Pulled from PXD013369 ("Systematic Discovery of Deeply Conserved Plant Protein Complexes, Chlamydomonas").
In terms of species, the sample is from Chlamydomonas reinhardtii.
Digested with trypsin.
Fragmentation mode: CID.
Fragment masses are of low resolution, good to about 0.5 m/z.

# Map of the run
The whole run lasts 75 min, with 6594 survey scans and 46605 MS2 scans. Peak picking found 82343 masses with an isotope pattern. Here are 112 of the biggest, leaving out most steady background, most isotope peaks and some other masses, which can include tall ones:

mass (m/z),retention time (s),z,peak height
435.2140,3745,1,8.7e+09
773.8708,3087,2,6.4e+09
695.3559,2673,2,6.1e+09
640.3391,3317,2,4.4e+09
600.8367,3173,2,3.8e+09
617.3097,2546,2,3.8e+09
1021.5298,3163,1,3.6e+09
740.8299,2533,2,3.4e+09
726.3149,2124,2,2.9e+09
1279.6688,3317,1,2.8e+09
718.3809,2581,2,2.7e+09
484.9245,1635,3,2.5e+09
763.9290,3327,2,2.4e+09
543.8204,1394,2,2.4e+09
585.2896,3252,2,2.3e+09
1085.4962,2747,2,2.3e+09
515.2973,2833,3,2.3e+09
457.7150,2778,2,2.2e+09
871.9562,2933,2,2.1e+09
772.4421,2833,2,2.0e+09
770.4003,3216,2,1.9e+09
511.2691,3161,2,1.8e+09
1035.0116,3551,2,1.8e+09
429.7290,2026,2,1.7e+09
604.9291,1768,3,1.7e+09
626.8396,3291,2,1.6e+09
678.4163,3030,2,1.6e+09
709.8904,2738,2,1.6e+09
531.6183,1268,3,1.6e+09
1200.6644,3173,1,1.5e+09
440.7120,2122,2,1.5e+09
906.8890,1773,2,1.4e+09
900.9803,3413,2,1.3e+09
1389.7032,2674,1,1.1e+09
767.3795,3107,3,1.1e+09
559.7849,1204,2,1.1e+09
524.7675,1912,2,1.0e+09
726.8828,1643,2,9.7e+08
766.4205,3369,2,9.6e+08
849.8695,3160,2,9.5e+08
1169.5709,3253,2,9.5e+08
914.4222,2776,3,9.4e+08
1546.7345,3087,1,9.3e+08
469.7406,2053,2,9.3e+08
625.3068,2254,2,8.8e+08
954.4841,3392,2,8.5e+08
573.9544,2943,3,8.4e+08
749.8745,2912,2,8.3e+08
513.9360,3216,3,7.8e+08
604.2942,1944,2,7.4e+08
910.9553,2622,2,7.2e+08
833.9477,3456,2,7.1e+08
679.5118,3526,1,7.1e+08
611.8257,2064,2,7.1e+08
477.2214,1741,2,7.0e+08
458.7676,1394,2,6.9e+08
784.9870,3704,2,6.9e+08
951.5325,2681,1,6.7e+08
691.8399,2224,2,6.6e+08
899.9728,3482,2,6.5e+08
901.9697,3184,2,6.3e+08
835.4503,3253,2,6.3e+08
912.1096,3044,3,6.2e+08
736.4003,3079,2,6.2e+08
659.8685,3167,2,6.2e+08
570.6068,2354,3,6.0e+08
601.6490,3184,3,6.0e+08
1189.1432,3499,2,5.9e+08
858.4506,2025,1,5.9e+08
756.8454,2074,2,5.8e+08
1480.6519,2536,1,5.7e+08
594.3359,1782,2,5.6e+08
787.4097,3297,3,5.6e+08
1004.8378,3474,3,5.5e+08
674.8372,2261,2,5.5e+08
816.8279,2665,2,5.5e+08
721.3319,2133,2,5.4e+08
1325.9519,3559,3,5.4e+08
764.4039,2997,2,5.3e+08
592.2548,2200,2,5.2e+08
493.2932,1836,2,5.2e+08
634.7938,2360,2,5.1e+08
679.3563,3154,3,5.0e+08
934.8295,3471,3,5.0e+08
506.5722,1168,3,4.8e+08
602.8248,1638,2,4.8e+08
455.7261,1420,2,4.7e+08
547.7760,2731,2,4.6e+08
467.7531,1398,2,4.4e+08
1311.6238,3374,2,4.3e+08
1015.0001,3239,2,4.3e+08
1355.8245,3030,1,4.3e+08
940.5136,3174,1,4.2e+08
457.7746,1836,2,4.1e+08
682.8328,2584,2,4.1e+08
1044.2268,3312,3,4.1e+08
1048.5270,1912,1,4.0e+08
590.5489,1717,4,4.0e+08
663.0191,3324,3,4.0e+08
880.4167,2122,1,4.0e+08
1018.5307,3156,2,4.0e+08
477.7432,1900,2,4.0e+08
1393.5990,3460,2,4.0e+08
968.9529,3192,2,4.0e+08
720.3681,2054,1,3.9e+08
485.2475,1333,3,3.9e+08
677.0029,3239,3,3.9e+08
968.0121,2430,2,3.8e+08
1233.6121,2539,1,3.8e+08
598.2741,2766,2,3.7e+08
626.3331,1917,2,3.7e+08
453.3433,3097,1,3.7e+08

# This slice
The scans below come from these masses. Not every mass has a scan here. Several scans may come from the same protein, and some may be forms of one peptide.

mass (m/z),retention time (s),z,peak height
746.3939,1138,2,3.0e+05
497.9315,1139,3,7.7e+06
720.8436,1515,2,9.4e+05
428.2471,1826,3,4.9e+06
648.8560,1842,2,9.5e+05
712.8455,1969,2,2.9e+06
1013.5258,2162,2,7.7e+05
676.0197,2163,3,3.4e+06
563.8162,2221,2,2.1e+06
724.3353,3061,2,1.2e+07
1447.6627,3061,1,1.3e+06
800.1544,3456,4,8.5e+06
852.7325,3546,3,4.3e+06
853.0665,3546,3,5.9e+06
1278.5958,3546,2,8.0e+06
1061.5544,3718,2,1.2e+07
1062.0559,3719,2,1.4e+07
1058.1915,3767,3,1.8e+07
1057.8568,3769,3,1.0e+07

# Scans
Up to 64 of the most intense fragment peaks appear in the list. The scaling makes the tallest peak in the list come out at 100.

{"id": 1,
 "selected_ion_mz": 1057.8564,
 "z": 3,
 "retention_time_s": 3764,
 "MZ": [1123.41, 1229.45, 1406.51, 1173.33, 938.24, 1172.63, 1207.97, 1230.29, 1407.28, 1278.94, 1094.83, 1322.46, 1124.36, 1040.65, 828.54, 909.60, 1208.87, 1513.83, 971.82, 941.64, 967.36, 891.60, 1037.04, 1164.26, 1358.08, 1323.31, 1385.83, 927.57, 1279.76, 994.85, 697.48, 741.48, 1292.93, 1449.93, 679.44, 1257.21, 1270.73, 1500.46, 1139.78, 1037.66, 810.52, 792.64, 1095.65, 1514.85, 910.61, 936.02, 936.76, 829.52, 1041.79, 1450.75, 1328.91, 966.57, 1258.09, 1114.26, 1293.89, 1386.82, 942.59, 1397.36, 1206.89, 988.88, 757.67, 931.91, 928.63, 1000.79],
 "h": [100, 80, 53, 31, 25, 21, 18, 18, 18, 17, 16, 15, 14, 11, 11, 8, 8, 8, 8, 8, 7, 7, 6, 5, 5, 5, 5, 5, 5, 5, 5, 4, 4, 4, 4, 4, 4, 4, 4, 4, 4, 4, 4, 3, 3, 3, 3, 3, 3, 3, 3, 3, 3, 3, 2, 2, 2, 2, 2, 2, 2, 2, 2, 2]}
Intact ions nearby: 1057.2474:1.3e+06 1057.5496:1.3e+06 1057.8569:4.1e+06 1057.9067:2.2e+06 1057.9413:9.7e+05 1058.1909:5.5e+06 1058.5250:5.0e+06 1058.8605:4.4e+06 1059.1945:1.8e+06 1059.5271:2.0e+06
Peptide call: ATTSPASVLVGDMADEIGADMVVLSSEAVHAK (prob. 99%)
Labelled peaks:
- y22++, 1123.41
- y24++, 1229.45
- y28++, 1406.51
- y28+++, 938.24
- y23++ or b24++, 1172.63
- y25++, 1278.94
- y21++, 1094.83
- y26++, 1322.46
- y10, 1040.65
- y8 or b9, 828.54
- b10-H2O, 909.60
- y15, 1513.83
- y9, 941.64
- y20++, 1037.04
- y13, 1385.83
- b10, 927.57
- y7, 741.48
- y29++, 1449.93
- y12, 1270.73
- y30++, 1500.46
- y11, 1139.78
- y15 isotope, 1514.85
- b10-H2O isotope, 910.61
- y18++, 936.02
- y10 isotope, 1041.79
- b11-H2O, 966.57
- y13 isotope, 1386.82
- b10 isotope, 928.63

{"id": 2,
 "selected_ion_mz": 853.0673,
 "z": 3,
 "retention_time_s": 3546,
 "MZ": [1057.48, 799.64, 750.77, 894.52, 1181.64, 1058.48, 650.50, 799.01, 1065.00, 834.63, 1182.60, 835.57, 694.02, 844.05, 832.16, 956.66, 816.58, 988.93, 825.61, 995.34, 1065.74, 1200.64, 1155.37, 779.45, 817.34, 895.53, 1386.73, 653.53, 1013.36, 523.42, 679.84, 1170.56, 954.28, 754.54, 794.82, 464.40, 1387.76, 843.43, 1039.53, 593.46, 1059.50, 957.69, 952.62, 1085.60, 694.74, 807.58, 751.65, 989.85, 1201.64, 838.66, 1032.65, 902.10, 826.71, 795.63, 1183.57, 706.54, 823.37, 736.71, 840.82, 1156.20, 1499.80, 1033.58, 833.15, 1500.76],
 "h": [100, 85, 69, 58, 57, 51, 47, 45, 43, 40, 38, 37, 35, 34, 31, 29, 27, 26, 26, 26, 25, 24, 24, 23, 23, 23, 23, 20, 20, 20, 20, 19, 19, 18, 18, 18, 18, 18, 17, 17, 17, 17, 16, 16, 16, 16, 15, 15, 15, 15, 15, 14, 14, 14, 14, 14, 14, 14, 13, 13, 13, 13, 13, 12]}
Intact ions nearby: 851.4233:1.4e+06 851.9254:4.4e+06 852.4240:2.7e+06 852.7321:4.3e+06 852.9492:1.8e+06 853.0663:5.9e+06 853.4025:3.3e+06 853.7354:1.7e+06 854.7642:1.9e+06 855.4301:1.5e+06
Peptide call: VLQAQLTAMEDWLYDEGEDTTK with an M+1 precursor (prob. 99%)
Labelled peaks:
- y9, 1057.48
- b13++, 750.77
- y8, 894.52
- y9 isotope, 1058.48
- y6, 650.50
- b12++, 694.02
- b14++, 832.16
- b9, 956.66
- b8, 825.61
- b11, 1200.64
- b20++, 1155.37
- y7, 779.45
- y8 isotope, 895.53
- b12, 1386.73
- b6, 653.53
- b5-NH3, 523.42
- y10, 1170.56
- b16++, 954.28
- b7, 754.54
- y4, 464.40
- b12 isotope, 1387.76
- y9-H2O, 1039.53
- y5, 593.46
- b9 isotope, 957.69
- y16++, 952.62
- b10, 1085.60
- b8-H2O, 807.58
- b11 isotope, 1201.64
- y15++, 902.10
- b8 isotope, 826.71
- y12++, 736.71
- b13, 1499.80
- b13 isotope, 1500.76

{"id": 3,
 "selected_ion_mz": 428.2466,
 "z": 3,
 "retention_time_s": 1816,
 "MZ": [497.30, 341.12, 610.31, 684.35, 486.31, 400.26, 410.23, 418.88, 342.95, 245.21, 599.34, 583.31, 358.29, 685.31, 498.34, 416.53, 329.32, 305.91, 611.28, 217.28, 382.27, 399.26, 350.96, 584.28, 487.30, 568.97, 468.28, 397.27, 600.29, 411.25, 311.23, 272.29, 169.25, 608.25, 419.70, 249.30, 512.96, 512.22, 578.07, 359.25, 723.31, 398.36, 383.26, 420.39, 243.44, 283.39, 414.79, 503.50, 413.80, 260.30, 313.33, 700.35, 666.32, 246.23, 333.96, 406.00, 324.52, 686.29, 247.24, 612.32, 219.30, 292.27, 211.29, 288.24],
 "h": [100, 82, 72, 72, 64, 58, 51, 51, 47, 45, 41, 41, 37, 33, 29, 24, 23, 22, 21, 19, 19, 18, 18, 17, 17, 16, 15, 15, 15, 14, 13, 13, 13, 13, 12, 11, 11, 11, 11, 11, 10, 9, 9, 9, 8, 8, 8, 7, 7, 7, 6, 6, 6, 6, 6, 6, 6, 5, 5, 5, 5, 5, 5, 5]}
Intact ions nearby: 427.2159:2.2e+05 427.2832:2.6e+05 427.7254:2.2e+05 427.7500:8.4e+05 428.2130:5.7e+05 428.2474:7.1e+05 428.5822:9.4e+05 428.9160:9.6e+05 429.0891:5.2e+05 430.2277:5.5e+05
Peptide call: RIESITWHLK (prob. 99%)
Labelled peaks:
- y5, 684.35
- b4, 486.31
- y5++, 342.95
- b5, 599.34
- y4, 583.31
- y5 isotope, 685.31
- b3 or y6++, 399.26
- b6++, 350.96
- y4 isotope, 584.28
- b4 isotope, 487.30
- b9++, 568.97
- b4-H2O, 468.28
- y3, 397.27
- b5 isotope, 600.29
- b8++, 512.22
- y2, 260.30
- b6, 700.35
- y5-H2O, 666.32

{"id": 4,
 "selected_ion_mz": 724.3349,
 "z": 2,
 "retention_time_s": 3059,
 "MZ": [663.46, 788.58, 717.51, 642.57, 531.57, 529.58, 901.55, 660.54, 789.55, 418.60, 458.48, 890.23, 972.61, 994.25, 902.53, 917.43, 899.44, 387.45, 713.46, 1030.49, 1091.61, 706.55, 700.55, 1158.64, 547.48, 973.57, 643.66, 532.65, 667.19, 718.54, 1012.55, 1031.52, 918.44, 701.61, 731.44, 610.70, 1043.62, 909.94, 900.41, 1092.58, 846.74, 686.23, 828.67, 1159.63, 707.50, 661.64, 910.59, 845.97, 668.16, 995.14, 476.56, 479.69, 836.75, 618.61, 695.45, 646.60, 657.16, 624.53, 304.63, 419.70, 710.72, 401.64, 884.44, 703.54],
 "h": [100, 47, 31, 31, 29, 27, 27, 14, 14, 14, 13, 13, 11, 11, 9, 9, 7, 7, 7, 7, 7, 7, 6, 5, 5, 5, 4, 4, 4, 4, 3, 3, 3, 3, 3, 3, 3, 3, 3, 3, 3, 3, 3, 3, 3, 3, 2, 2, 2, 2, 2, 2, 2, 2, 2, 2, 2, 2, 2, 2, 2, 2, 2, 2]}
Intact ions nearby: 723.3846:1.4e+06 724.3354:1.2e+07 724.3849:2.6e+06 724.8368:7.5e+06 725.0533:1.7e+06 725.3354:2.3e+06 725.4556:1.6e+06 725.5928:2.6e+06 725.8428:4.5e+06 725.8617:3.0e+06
Peptide call: EC[+57.0215]DAALAWLNER (prob. 99%)
Labelled peaks:
- y6, 788.58
- y5, 717.51
- b6-H2O, 642.57
- y4, 531.57
- y7, 901.55
- b6, 660.54
- y6 isotope, 789.55
- y3, 418.60
- b4-H2O, 458.48
- y8, 972.61
- y7 isotope, 902.53
- b8, 917.43
- b8-H2O, 899.44
- b7-H2O, 713.46
- b9, 1030.49
- y5-NH3, 700.55
- y10, 1158.64
- b5, 547.48
- y8 isotope, 973.57
- b6-H2O isotope, 643.66
- y4 isotope, 532.65
- y5 isotope, 718.54
- b9-H2O, 1012.55
- b9 isotope, 1031.52
- b8 isotope, 918.44
- y5-NH3 isotope, 701.61
- b7, 731.44
- y9, 1043.62
- b8-H2O isotope, 900.41
- y10 isotope, 1159.63
- b6 isotope, 661.64
- y3 isotope, 419.70

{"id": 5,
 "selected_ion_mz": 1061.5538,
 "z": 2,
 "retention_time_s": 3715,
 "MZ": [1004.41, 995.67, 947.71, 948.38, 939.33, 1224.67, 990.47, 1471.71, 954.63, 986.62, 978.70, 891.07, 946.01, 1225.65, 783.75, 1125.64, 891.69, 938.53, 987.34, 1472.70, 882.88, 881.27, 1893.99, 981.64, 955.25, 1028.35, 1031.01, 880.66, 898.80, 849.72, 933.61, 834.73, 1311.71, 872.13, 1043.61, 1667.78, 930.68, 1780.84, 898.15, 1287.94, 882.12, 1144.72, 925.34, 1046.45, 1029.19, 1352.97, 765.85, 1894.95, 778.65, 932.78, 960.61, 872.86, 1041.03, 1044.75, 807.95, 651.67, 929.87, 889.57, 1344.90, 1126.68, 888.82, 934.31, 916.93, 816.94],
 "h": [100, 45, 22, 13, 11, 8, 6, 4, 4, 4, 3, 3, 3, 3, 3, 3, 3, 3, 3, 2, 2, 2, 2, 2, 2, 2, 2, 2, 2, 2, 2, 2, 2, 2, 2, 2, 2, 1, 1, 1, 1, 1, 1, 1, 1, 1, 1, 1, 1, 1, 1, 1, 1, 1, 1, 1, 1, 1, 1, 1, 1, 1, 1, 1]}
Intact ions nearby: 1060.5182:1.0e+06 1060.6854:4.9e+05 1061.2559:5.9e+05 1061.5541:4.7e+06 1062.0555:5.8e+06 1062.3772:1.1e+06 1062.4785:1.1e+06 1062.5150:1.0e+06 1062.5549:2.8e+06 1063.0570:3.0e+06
Peptide call: HVDANQLAEFVSC[+57.0215]PVLLLP (prob. 99%)
Labelled peaks:
- b18++, 1004.41
- b17++, 947.71
- b17-NH3++, 939.33
- b11, 1224.67
- b13, 1471.71
- b9, 978.70
- b16++, 891.07
- b11 isotope, 1225.65
- b10, 1125.64
- b13 isotope, 1472.70
- b17, 1893.99
- b12, 1311.71
- b17 isotope, 1894.95

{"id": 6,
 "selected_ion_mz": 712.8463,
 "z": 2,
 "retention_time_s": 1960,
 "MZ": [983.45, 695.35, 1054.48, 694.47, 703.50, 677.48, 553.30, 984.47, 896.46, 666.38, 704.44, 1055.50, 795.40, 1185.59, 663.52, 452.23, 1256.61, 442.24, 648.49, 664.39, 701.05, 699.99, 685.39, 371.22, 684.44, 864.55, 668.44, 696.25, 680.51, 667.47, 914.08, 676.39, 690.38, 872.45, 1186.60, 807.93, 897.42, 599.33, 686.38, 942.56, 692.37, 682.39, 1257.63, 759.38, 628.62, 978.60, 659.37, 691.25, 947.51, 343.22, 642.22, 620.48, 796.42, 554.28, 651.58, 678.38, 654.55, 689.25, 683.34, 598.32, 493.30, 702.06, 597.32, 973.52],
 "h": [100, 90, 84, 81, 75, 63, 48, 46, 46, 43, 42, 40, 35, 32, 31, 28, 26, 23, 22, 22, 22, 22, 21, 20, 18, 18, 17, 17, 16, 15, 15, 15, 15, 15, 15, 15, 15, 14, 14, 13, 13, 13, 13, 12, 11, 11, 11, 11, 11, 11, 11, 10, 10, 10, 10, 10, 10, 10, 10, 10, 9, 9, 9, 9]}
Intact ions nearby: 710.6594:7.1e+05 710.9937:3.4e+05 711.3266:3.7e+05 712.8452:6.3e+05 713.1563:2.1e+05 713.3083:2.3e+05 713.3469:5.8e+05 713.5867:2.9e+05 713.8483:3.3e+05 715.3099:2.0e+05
Peptide call: APAMASTELTYNR (prob. 99%)
Labelled peaks:
- y8, 983.45
- y9, 1054.48
- precursor-H2O++, 703.50
- y12++, 677.48
- y4, 553.30
- y8 isotope, 984.47
- y7, 896.46
- y5, 666.38
- y9 isotope, 1055.50
- y6, 795.40
- y10, 1185.59
- y3, 452.23
- y11, 1256.61
- b5, 442.24
- b4, 371.22
- y5 isotope, 667.47
- b9, 872.45
- y10 isotope, 1186.60
- y7 isotope, 897.42
- y11 isotope, 1257.63
- b8, 759.38
- a4, 343.22
- y6 isotope, 796.42
- y4 isotope, 554.28
- b10, 973.52

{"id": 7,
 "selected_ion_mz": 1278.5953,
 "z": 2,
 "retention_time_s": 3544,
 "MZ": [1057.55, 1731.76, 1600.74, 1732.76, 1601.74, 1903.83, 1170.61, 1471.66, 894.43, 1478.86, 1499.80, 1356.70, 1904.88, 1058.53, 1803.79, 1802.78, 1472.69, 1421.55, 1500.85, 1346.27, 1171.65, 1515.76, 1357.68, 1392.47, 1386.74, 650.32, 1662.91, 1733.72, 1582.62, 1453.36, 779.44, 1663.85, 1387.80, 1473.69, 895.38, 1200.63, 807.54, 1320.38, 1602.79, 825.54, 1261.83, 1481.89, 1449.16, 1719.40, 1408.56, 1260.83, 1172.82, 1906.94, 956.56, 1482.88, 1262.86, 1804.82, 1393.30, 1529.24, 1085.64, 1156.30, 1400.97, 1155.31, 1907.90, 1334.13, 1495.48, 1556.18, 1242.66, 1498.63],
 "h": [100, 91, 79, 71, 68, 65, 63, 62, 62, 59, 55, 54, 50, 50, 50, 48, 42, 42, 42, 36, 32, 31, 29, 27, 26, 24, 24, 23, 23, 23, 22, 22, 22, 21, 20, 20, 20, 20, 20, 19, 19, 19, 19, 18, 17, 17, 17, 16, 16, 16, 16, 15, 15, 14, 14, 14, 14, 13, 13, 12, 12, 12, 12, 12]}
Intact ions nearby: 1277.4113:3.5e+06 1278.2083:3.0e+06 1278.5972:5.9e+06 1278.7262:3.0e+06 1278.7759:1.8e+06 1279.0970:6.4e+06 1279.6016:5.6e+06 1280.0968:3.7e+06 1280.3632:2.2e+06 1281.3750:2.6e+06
Peptide call: VLQAQLTAMEDWLYDEGEDTTK (prob. 99%)
Labelled peaks:
- y9, 1057.55
- y14, 1731.76
- y13, 1600.74
- y14 isotope, 1732.76
- y13 isotope, 1601.74
- y16, 1903.83
- y10, 1170.61
- y12, 1471.66
- y8, 894.43
- b13, 1499.80
- y11, 1356.70
- y16 isotope, 1904.88
- y9 isotope, 1058.53
- y15 isotope, 1803.79
- y15, 1802.78
- y12 isotope, 1472.69
- b13 isotope, 1500.85
- y10 isotope, 1171.65
- y11 isotope, 1357.68
- b12, 1386.74
- y6, 650.32
- b14, 1662.91
- y7, 779.44
- b14 isotope, 1663.85
- b12 isotope, 1387.80
- y8 isotope, 895.38
- b11, 1200.63
- b8-H2O, 807.54
- b8, 825.54
- b13-H2O, 1481.89
- b16, 1906.94
- b9, 956.56
- b13-H2O isotope, 1482.88
- b10, 1085.64
- b16 isotope, 1907.90

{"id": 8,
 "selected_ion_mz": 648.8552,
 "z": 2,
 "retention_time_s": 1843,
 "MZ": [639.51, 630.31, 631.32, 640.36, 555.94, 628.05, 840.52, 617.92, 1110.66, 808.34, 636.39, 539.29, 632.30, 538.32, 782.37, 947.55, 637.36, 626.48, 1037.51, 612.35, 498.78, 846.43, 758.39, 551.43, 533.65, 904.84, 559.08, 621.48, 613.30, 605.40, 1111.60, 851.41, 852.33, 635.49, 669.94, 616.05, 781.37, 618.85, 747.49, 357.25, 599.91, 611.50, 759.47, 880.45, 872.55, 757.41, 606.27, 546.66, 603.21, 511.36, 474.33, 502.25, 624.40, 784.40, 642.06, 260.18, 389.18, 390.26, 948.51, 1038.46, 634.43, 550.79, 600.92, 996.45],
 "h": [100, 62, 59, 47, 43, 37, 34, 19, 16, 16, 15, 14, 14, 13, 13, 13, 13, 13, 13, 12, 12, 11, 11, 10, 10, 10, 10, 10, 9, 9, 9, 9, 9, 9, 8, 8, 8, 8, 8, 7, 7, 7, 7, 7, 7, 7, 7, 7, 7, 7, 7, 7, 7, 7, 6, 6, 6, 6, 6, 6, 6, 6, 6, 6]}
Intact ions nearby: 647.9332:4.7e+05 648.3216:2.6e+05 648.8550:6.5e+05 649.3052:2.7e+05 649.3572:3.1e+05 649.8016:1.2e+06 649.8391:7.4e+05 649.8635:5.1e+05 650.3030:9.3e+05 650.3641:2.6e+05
Peptide call: SVYTSKLEELK (prob. 99%)
Labelled peaks:
- precursor-H2O++, 639.51
- y5, 631.32
- y9++, 555.94
- y9, 1110.66
- y5 isotope, 632.30
- b5, 538.32
- y8, 947.55
- b9, 1037.51
- y7, 846.43
- y10++, 605.40
- y9 isotope, 1111.60
- a8, 880.45
- y8++, 474.33
- y2, 260.18
- y3, 389.18
- y8 isotope, 948.51
- b9 isotope, 1038.46

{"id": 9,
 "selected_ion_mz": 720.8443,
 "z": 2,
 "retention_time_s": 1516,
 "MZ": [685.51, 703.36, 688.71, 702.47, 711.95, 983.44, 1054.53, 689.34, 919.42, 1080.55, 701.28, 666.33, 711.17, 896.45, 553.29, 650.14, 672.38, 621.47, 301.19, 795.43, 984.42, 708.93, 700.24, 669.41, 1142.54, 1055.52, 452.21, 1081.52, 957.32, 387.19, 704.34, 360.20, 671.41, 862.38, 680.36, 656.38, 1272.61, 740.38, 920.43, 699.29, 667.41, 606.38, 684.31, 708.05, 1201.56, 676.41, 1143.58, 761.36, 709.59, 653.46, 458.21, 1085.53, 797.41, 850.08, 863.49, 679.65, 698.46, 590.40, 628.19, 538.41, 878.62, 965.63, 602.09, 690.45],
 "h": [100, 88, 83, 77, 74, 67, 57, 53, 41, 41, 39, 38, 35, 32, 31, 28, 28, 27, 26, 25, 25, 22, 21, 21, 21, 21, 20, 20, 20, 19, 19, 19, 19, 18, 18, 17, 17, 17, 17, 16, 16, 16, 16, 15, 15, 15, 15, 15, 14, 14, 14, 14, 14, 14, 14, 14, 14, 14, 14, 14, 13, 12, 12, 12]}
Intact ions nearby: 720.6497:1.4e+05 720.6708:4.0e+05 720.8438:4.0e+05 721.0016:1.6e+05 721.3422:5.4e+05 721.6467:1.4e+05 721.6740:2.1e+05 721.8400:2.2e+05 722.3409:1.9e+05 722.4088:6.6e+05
Relative to scan 6, the neutral mass is about 16.00 Da heavier. The peaks in common include that scan's y3, y4, y5, y6, y7, y8 and y9. Shifted by that mass, divided by the ion's charge: scan 6's b4 to 387.19, b5 to 458.21, y10 to 1201.56, y11 to 1272.61, y12++ to 685.51.
Peptide call: APAM[+15.9949]ASTELTYNR (prob. 99%)
Labelled peaks:
- y12++, 685.51
- precursor-H2O++, 711.95
- y8, 983.44
- y9, 1054.53
- y5, 666.33
- y7, 896.45
- y4, 553.29
- y6, 795.43
- y8 isotope, 984.42
- y9 isotope, 1055.52
- y3, 452.21
- b4, 387.19
- y11, 1272.61
- y5 isotope, 667.41
- y10, 1201.56
- b5, 458.21

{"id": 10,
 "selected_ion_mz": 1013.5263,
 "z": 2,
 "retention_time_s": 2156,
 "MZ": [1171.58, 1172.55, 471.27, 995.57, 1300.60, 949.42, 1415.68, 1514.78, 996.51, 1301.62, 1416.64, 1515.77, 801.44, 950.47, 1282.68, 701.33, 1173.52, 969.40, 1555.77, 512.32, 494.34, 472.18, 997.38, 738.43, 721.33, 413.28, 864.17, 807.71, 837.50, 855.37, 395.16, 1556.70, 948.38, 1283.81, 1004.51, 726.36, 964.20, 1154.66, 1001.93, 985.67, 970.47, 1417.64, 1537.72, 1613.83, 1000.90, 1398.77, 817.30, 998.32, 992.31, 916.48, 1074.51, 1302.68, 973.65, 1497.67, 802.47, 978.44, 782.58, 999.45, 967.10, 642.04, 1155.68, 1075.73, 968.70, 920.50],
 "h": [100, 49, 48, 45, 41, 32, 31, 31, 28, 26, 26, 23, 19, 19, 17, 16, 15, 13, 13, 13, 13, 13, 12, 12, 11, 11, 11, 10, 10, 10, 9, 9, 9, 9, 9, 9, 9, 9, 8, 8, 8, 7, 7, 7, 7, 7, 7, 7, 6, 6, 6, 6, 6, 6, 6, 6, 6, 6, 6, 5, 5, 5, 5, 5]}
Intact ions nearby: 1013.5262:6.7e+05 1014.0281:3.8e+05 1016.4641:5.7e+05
Peptide call: VTVLVVDEPGTDNTDPAKR (prob. 99%)
Labelled peaks:
- y11, 1171.58
- y11 isotope, 1172.55
- y4, 471.27
- y12, 1300.60
- y13, 1415.68
- y14, 1514.78
- y12 isotope, 1301.62
- y13 isotope, 1416.64
- y14 isotope, 1515.77
- y7, 801.44
- y12-H2O, 1282.68
- b15, 1555.77
- b5, 512.32
- b5-H2O, 494.34
- y4 isotope, 472.18
- b4, 413.28
- y16++, 864.17
- y15++, 807.71
- b8-H2O, 837.50
- b8, 855.37
- b4-H2O, 395.16
- b15 isotope, 1556.70
- y12-H2O isotope, 1283.81
- precursor-H2O++, 1004.51
- b7, 726.36
- y18++, 964.20
- y11-NH3, 1154.66
- b15-H2O, 1537.72
- y15, 1613.83
- y13-NH3, 1398.77
- y8, 916.48
- y10, 1074.51
- y14-NH3, 1497.67
- y7 isotope, 802.47
- y11-NH3 isotope, 1155.68

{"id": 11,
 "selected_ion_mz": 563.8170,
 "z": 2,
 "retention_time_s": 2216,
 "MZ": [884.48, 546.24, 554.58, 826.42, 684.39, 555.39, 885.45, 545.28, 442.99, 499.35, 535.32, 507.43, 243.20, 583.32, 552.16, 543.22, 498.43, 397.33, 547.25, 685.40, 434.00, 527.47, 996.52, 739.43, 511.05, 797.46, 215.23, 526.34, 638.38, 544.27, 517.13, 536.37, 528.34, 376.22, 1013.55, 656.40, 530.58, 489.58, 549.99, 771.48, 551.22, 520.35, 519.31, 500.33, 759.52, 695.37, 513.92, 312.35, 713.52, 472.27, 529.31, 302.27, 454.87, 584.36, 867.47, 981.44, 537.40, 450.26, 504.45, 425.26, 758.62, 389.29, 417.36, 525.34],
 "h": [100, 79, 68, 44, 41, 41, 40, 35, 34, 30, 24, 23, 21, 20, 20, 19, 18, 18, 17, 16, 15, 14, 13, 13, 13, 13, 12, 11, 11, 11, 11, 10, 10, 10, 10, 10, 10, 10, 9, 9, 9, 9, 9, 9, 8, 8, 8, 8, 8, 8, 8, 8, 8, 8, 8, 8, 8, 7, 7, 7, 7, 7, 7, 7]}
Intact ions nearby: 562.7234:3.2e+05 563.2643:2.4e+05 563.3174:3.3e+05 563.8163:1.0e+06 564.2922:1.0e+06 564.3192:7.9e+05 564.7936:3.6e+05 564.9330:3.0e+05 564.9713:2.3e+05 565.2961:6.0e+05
Relative to scan 3, this peptide measures about 156.10 Da lighter. Recurring here: that scan's y3, y4 and y5.
Peptide call: IESITWHLK (prob. 99%)
Labelled peaks:
- y7, 884.48
- precursor-H2O++, 554.58
- y5, 684.39
- y7 isotope, 885.45
- y7++, 442.99
- y8++, 507.43
- b2 or y2-NH3, 243.20
- y4, 583.32
- y3, 397.33
- y5 isotope, 685.40
- y8-NH3, 996.52
- y6, 797.46
- a2, 215.23
- b5-H2O, 526.34
- y8, 1013.55
- a3, 302.27
- y4 isotope, 584.36
- b4-H2O, 425.26

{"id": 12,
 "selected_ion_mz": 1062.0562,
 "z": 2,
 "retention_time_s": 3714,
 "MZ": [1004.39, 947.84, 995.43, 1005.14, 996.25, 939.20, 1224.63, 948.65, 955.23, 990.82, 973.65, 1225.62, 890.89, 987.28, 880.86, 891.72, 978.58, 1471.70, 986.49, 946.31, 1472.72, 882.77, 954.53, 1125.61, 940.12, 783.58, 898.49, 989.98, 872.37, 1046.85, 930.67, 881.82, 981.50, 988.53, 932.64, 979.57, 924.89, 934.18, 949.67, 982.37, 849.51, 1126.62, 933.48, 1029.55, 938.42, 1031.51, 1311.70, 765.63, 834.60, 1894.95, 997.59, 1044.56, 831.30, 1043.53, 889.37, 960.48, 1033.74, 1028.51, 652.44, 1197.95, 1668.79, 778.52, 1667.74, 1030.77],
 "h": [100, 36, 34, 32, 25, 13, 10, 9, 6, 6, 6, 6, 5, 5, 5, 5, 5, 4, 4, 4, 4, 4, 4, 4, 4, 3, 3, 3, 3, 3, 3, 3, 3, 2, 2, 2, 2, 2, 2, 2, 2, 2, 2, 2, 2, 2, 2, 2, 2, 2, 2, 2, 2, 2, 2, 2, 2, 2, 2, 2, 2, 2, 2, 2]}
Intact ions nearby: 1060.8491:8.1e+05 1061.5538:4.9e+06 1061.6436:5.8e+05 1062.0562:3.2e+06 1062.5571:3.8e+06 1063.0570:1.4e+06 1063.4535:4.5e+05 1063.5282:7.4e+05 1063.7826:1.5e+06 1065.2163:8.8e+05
Peptide call: HVDANQLAEFVSC[+57.0215]PVLLLP with an M+1 precursor (prob. 99%)
Labelled peaks:
- b18++, 1004.39
- b17++, 947.84
- b11, 1224.63
- b11 isotope, 1225.62
- b9, 978.58
- b13, 1471.70
- b13 isotope, 1472.72
- b10, 1125.61
- y8, 898.49
- b8, 849.51
- b12, 1311.70
- b9-H2O, 960.48

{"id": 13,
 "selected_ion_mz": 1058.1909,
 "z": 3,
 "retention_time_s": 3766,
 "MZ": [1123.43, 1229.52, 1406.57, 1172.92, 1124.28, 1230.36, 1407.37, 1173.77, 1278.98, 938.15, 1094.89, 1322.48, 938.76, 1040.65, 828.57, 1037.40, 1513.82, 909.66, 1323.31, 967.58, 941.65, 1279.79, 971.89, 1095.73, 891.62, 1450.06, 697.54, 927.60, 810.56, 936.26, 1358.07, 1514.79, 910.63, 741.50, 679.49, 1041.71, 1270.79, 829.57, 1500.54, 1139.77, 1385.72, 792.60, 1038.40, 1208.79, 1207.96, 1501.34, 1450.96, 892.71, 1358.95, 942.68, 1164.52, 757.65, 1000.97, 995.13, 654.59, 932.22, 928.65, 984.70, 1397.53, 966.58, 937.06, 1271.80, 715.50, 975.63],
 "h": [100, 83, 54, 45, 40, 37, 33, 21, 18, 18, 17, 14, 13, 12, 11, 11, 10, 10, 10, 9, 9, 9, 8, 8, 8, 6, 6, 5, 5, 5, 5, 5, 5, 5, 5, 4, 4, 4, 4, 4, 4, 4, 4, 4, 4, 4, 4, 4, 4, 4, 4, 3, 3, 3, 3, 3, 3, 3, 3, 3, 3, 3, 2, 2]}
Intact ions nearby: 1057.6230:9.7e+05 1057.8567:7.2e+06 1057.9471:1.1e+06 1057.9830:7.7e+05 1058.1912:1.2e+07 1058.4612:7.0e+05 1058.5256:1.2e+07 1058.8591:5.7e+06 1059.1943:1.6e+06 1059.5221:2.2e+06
Peptide call: ATTSPASVLVGDMADEIGADMVVLSSEAVHAK with an M+1 precursor (prob. 99%)
Labelled peaks:
- y22++, 1123.43
- y24++, 1229.52
- y28++, 1406.57
- y23++ or b24++, 1172.92
- y25++, 1278.98
- y28+++, 938.15
- y21++, 1094.89
- y26++, 1322.48
- y10, 1040.65
- b9 or y8, 828.57
- y20++, 1037.40
- y15, 1513.82
- b10-H2O, 909.66
- y9, 941.65
- y19++, 971.89
- b10, 927.60
- y18++, 936.26
- y15 isotope, 1514.79
- b10-H2O isotope, 910.63
- y7, 741.50
- y10 isotope, 1041.71
- y12, 1270.79
- y30++, 1500.54
- y11, 1139.77
- y13, 1385.72
- y9 isotope, 942.68
- y6, 654.59
- b10 isotope, 928.65
- b11, 984.70
- b11-H2O, 966.58
- y12 isotope, 1271.80
- b8, 715.50

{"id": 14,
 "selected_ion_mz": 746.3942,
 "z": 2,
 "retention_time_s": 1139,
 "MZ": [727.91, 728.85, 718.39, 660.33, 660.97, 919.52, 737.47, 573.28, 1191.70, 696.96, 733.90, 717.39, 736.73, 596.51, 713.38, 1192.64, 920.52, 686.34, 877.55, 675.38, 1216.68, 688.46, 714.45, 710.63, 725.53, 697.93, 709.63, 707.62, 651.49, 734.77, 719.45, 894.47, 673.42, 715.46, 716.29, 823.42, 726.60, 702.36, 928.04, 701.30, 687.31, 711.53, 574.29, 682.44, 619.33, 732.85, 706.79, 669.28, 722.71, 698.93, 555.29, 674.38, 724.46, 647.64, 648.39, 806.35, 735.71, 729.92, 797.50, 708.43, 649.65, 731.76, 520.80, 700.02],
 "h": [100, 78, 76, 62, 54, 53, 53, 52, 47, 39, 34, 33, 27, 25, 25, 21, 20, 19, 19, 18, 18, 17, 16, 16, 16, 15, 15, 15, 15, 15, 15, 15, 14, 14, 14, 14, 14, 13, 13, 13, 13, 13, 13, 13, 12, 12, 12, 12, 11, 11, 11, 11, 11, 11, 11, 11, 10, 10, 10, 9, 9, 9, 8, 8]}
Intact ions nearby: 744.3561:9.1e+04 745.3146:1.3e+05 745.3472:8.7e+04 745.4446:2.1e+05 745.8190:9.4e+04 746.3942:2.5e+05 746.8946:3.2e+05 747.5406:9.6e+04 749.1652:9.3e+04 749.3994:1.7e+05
Peptide call: GDKPSLAHIPAEEK (prob. 99%)
Labelled peaks:
- y12++, 660.33
- b9, 919.52
- precursor-H2O++, 737.47
- y5, 573.28
- y11, 1191.70
- y11++, 596.51
- y11 isotope, 1192.64
- b9 isotope, 920.52
- y6, 686.34
- b12, 1216.68
- y8, 894.47
- y7, 823.42
- y5 isotope, 574.29
- y5-H2O, 555.29
- b8, 806.35

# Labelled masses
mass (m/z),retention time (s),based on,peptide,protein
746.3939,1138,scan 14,GDKPSLAHIPAEEK,Uncharacterized protein (A0A2K3CVB0)
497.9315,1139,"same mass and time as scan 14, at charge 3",GDKPSLAHIPAEEK,Uncharacterized protein (A0A2K3CVB0)
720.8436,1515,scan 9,APAM[+15.9949]ASTELTYNR,UspA domain-containing protein (A0A2K3CWT8)
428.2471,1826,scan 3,RIESITWHLK,UspA domain-containing protein (A0A2K3CWT8)
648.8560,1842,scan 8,SVYTSKLEELK,Uncharacterized protein (A0A2K3CVB0)
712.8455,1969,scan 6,APAMASTELTYNR,UspA domain-containing protein (A0A2K3CWT8)
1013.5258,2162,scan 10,VTVLVVDEPGTDNTDPAKR,UspA domain-containing protein (A0A2K3CWT8)
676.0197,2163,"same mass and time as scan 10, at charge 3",VTVLVVDEPGTDNTDPAKR,UspA domain-containing protein (A0A2K3CWT8)
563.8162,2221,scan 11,IESITWHLK,UspA domain-containing protein (A0A2K3CWT8)
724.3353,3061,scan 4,EC[+57.0215]DAALAWLNER,Uncharacterized protein (A0A2K3CVB0)
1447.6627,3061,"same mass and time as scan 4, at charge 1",EC[+57.0215]DAALAWLNER,Uncharacterized protein (A0A2K3CVB0)
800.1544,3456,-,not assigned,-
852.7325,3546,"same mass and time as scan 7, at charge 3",VLQAQLTAMEDWLYDEGEDTTK,Uncharacterized protein (A0A2K3CVB0)
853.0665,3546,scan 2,VLQAQLTAMEDWLYDEGEDTTK with an M+1 precursor,Uncharacterized protein (A0A2K3CVB0)
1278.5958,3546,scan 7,VLQAQLTAMEDWLYDEGEDTTK,Uncharacterized protein (A0A2K3CVB0)
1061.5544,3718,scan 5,HVDANQLAEFVSC[+57.0215]PVLLLP,UspA domain-containing protein (A0A2K3CWT8)
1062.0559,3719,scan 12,HVDANQLAEFVSC[+57.0215]PVLLLP with an M+1 precursor,UspA domain-containing protein (A0A2K3CWT8)
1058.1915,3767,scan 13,ATTSPASVLVGDMADEIGADMVVLSSEAVHAK with an M+1 precursor,UspA domain-containing protein (A0A2K3CWT8)
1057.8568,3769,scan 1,ATTSPASVLVGDMADEIGADMVVLSSEAVHAK,UspA domain-containing protein (A0A2K3CWT8)

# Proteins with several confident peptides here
- Scans 1, 3, 5, 6, 9, 10, 11, 12 and 13: 6 peptides of UspA domain-containing protein (CHLRE_15g638400v5, A0A2K3CWT8). These scans cover residues 37-49, 83-110 and 123-173 of its 173 residues.
- Scans 2, 4, 7, 8 and 14: 4 peptides of Uncharacterized protein (CHLRE_16g677000v5, A0A2K3CVB0). These scans cover residues 591-623, 659-672 and 678-689 of its 774 residues.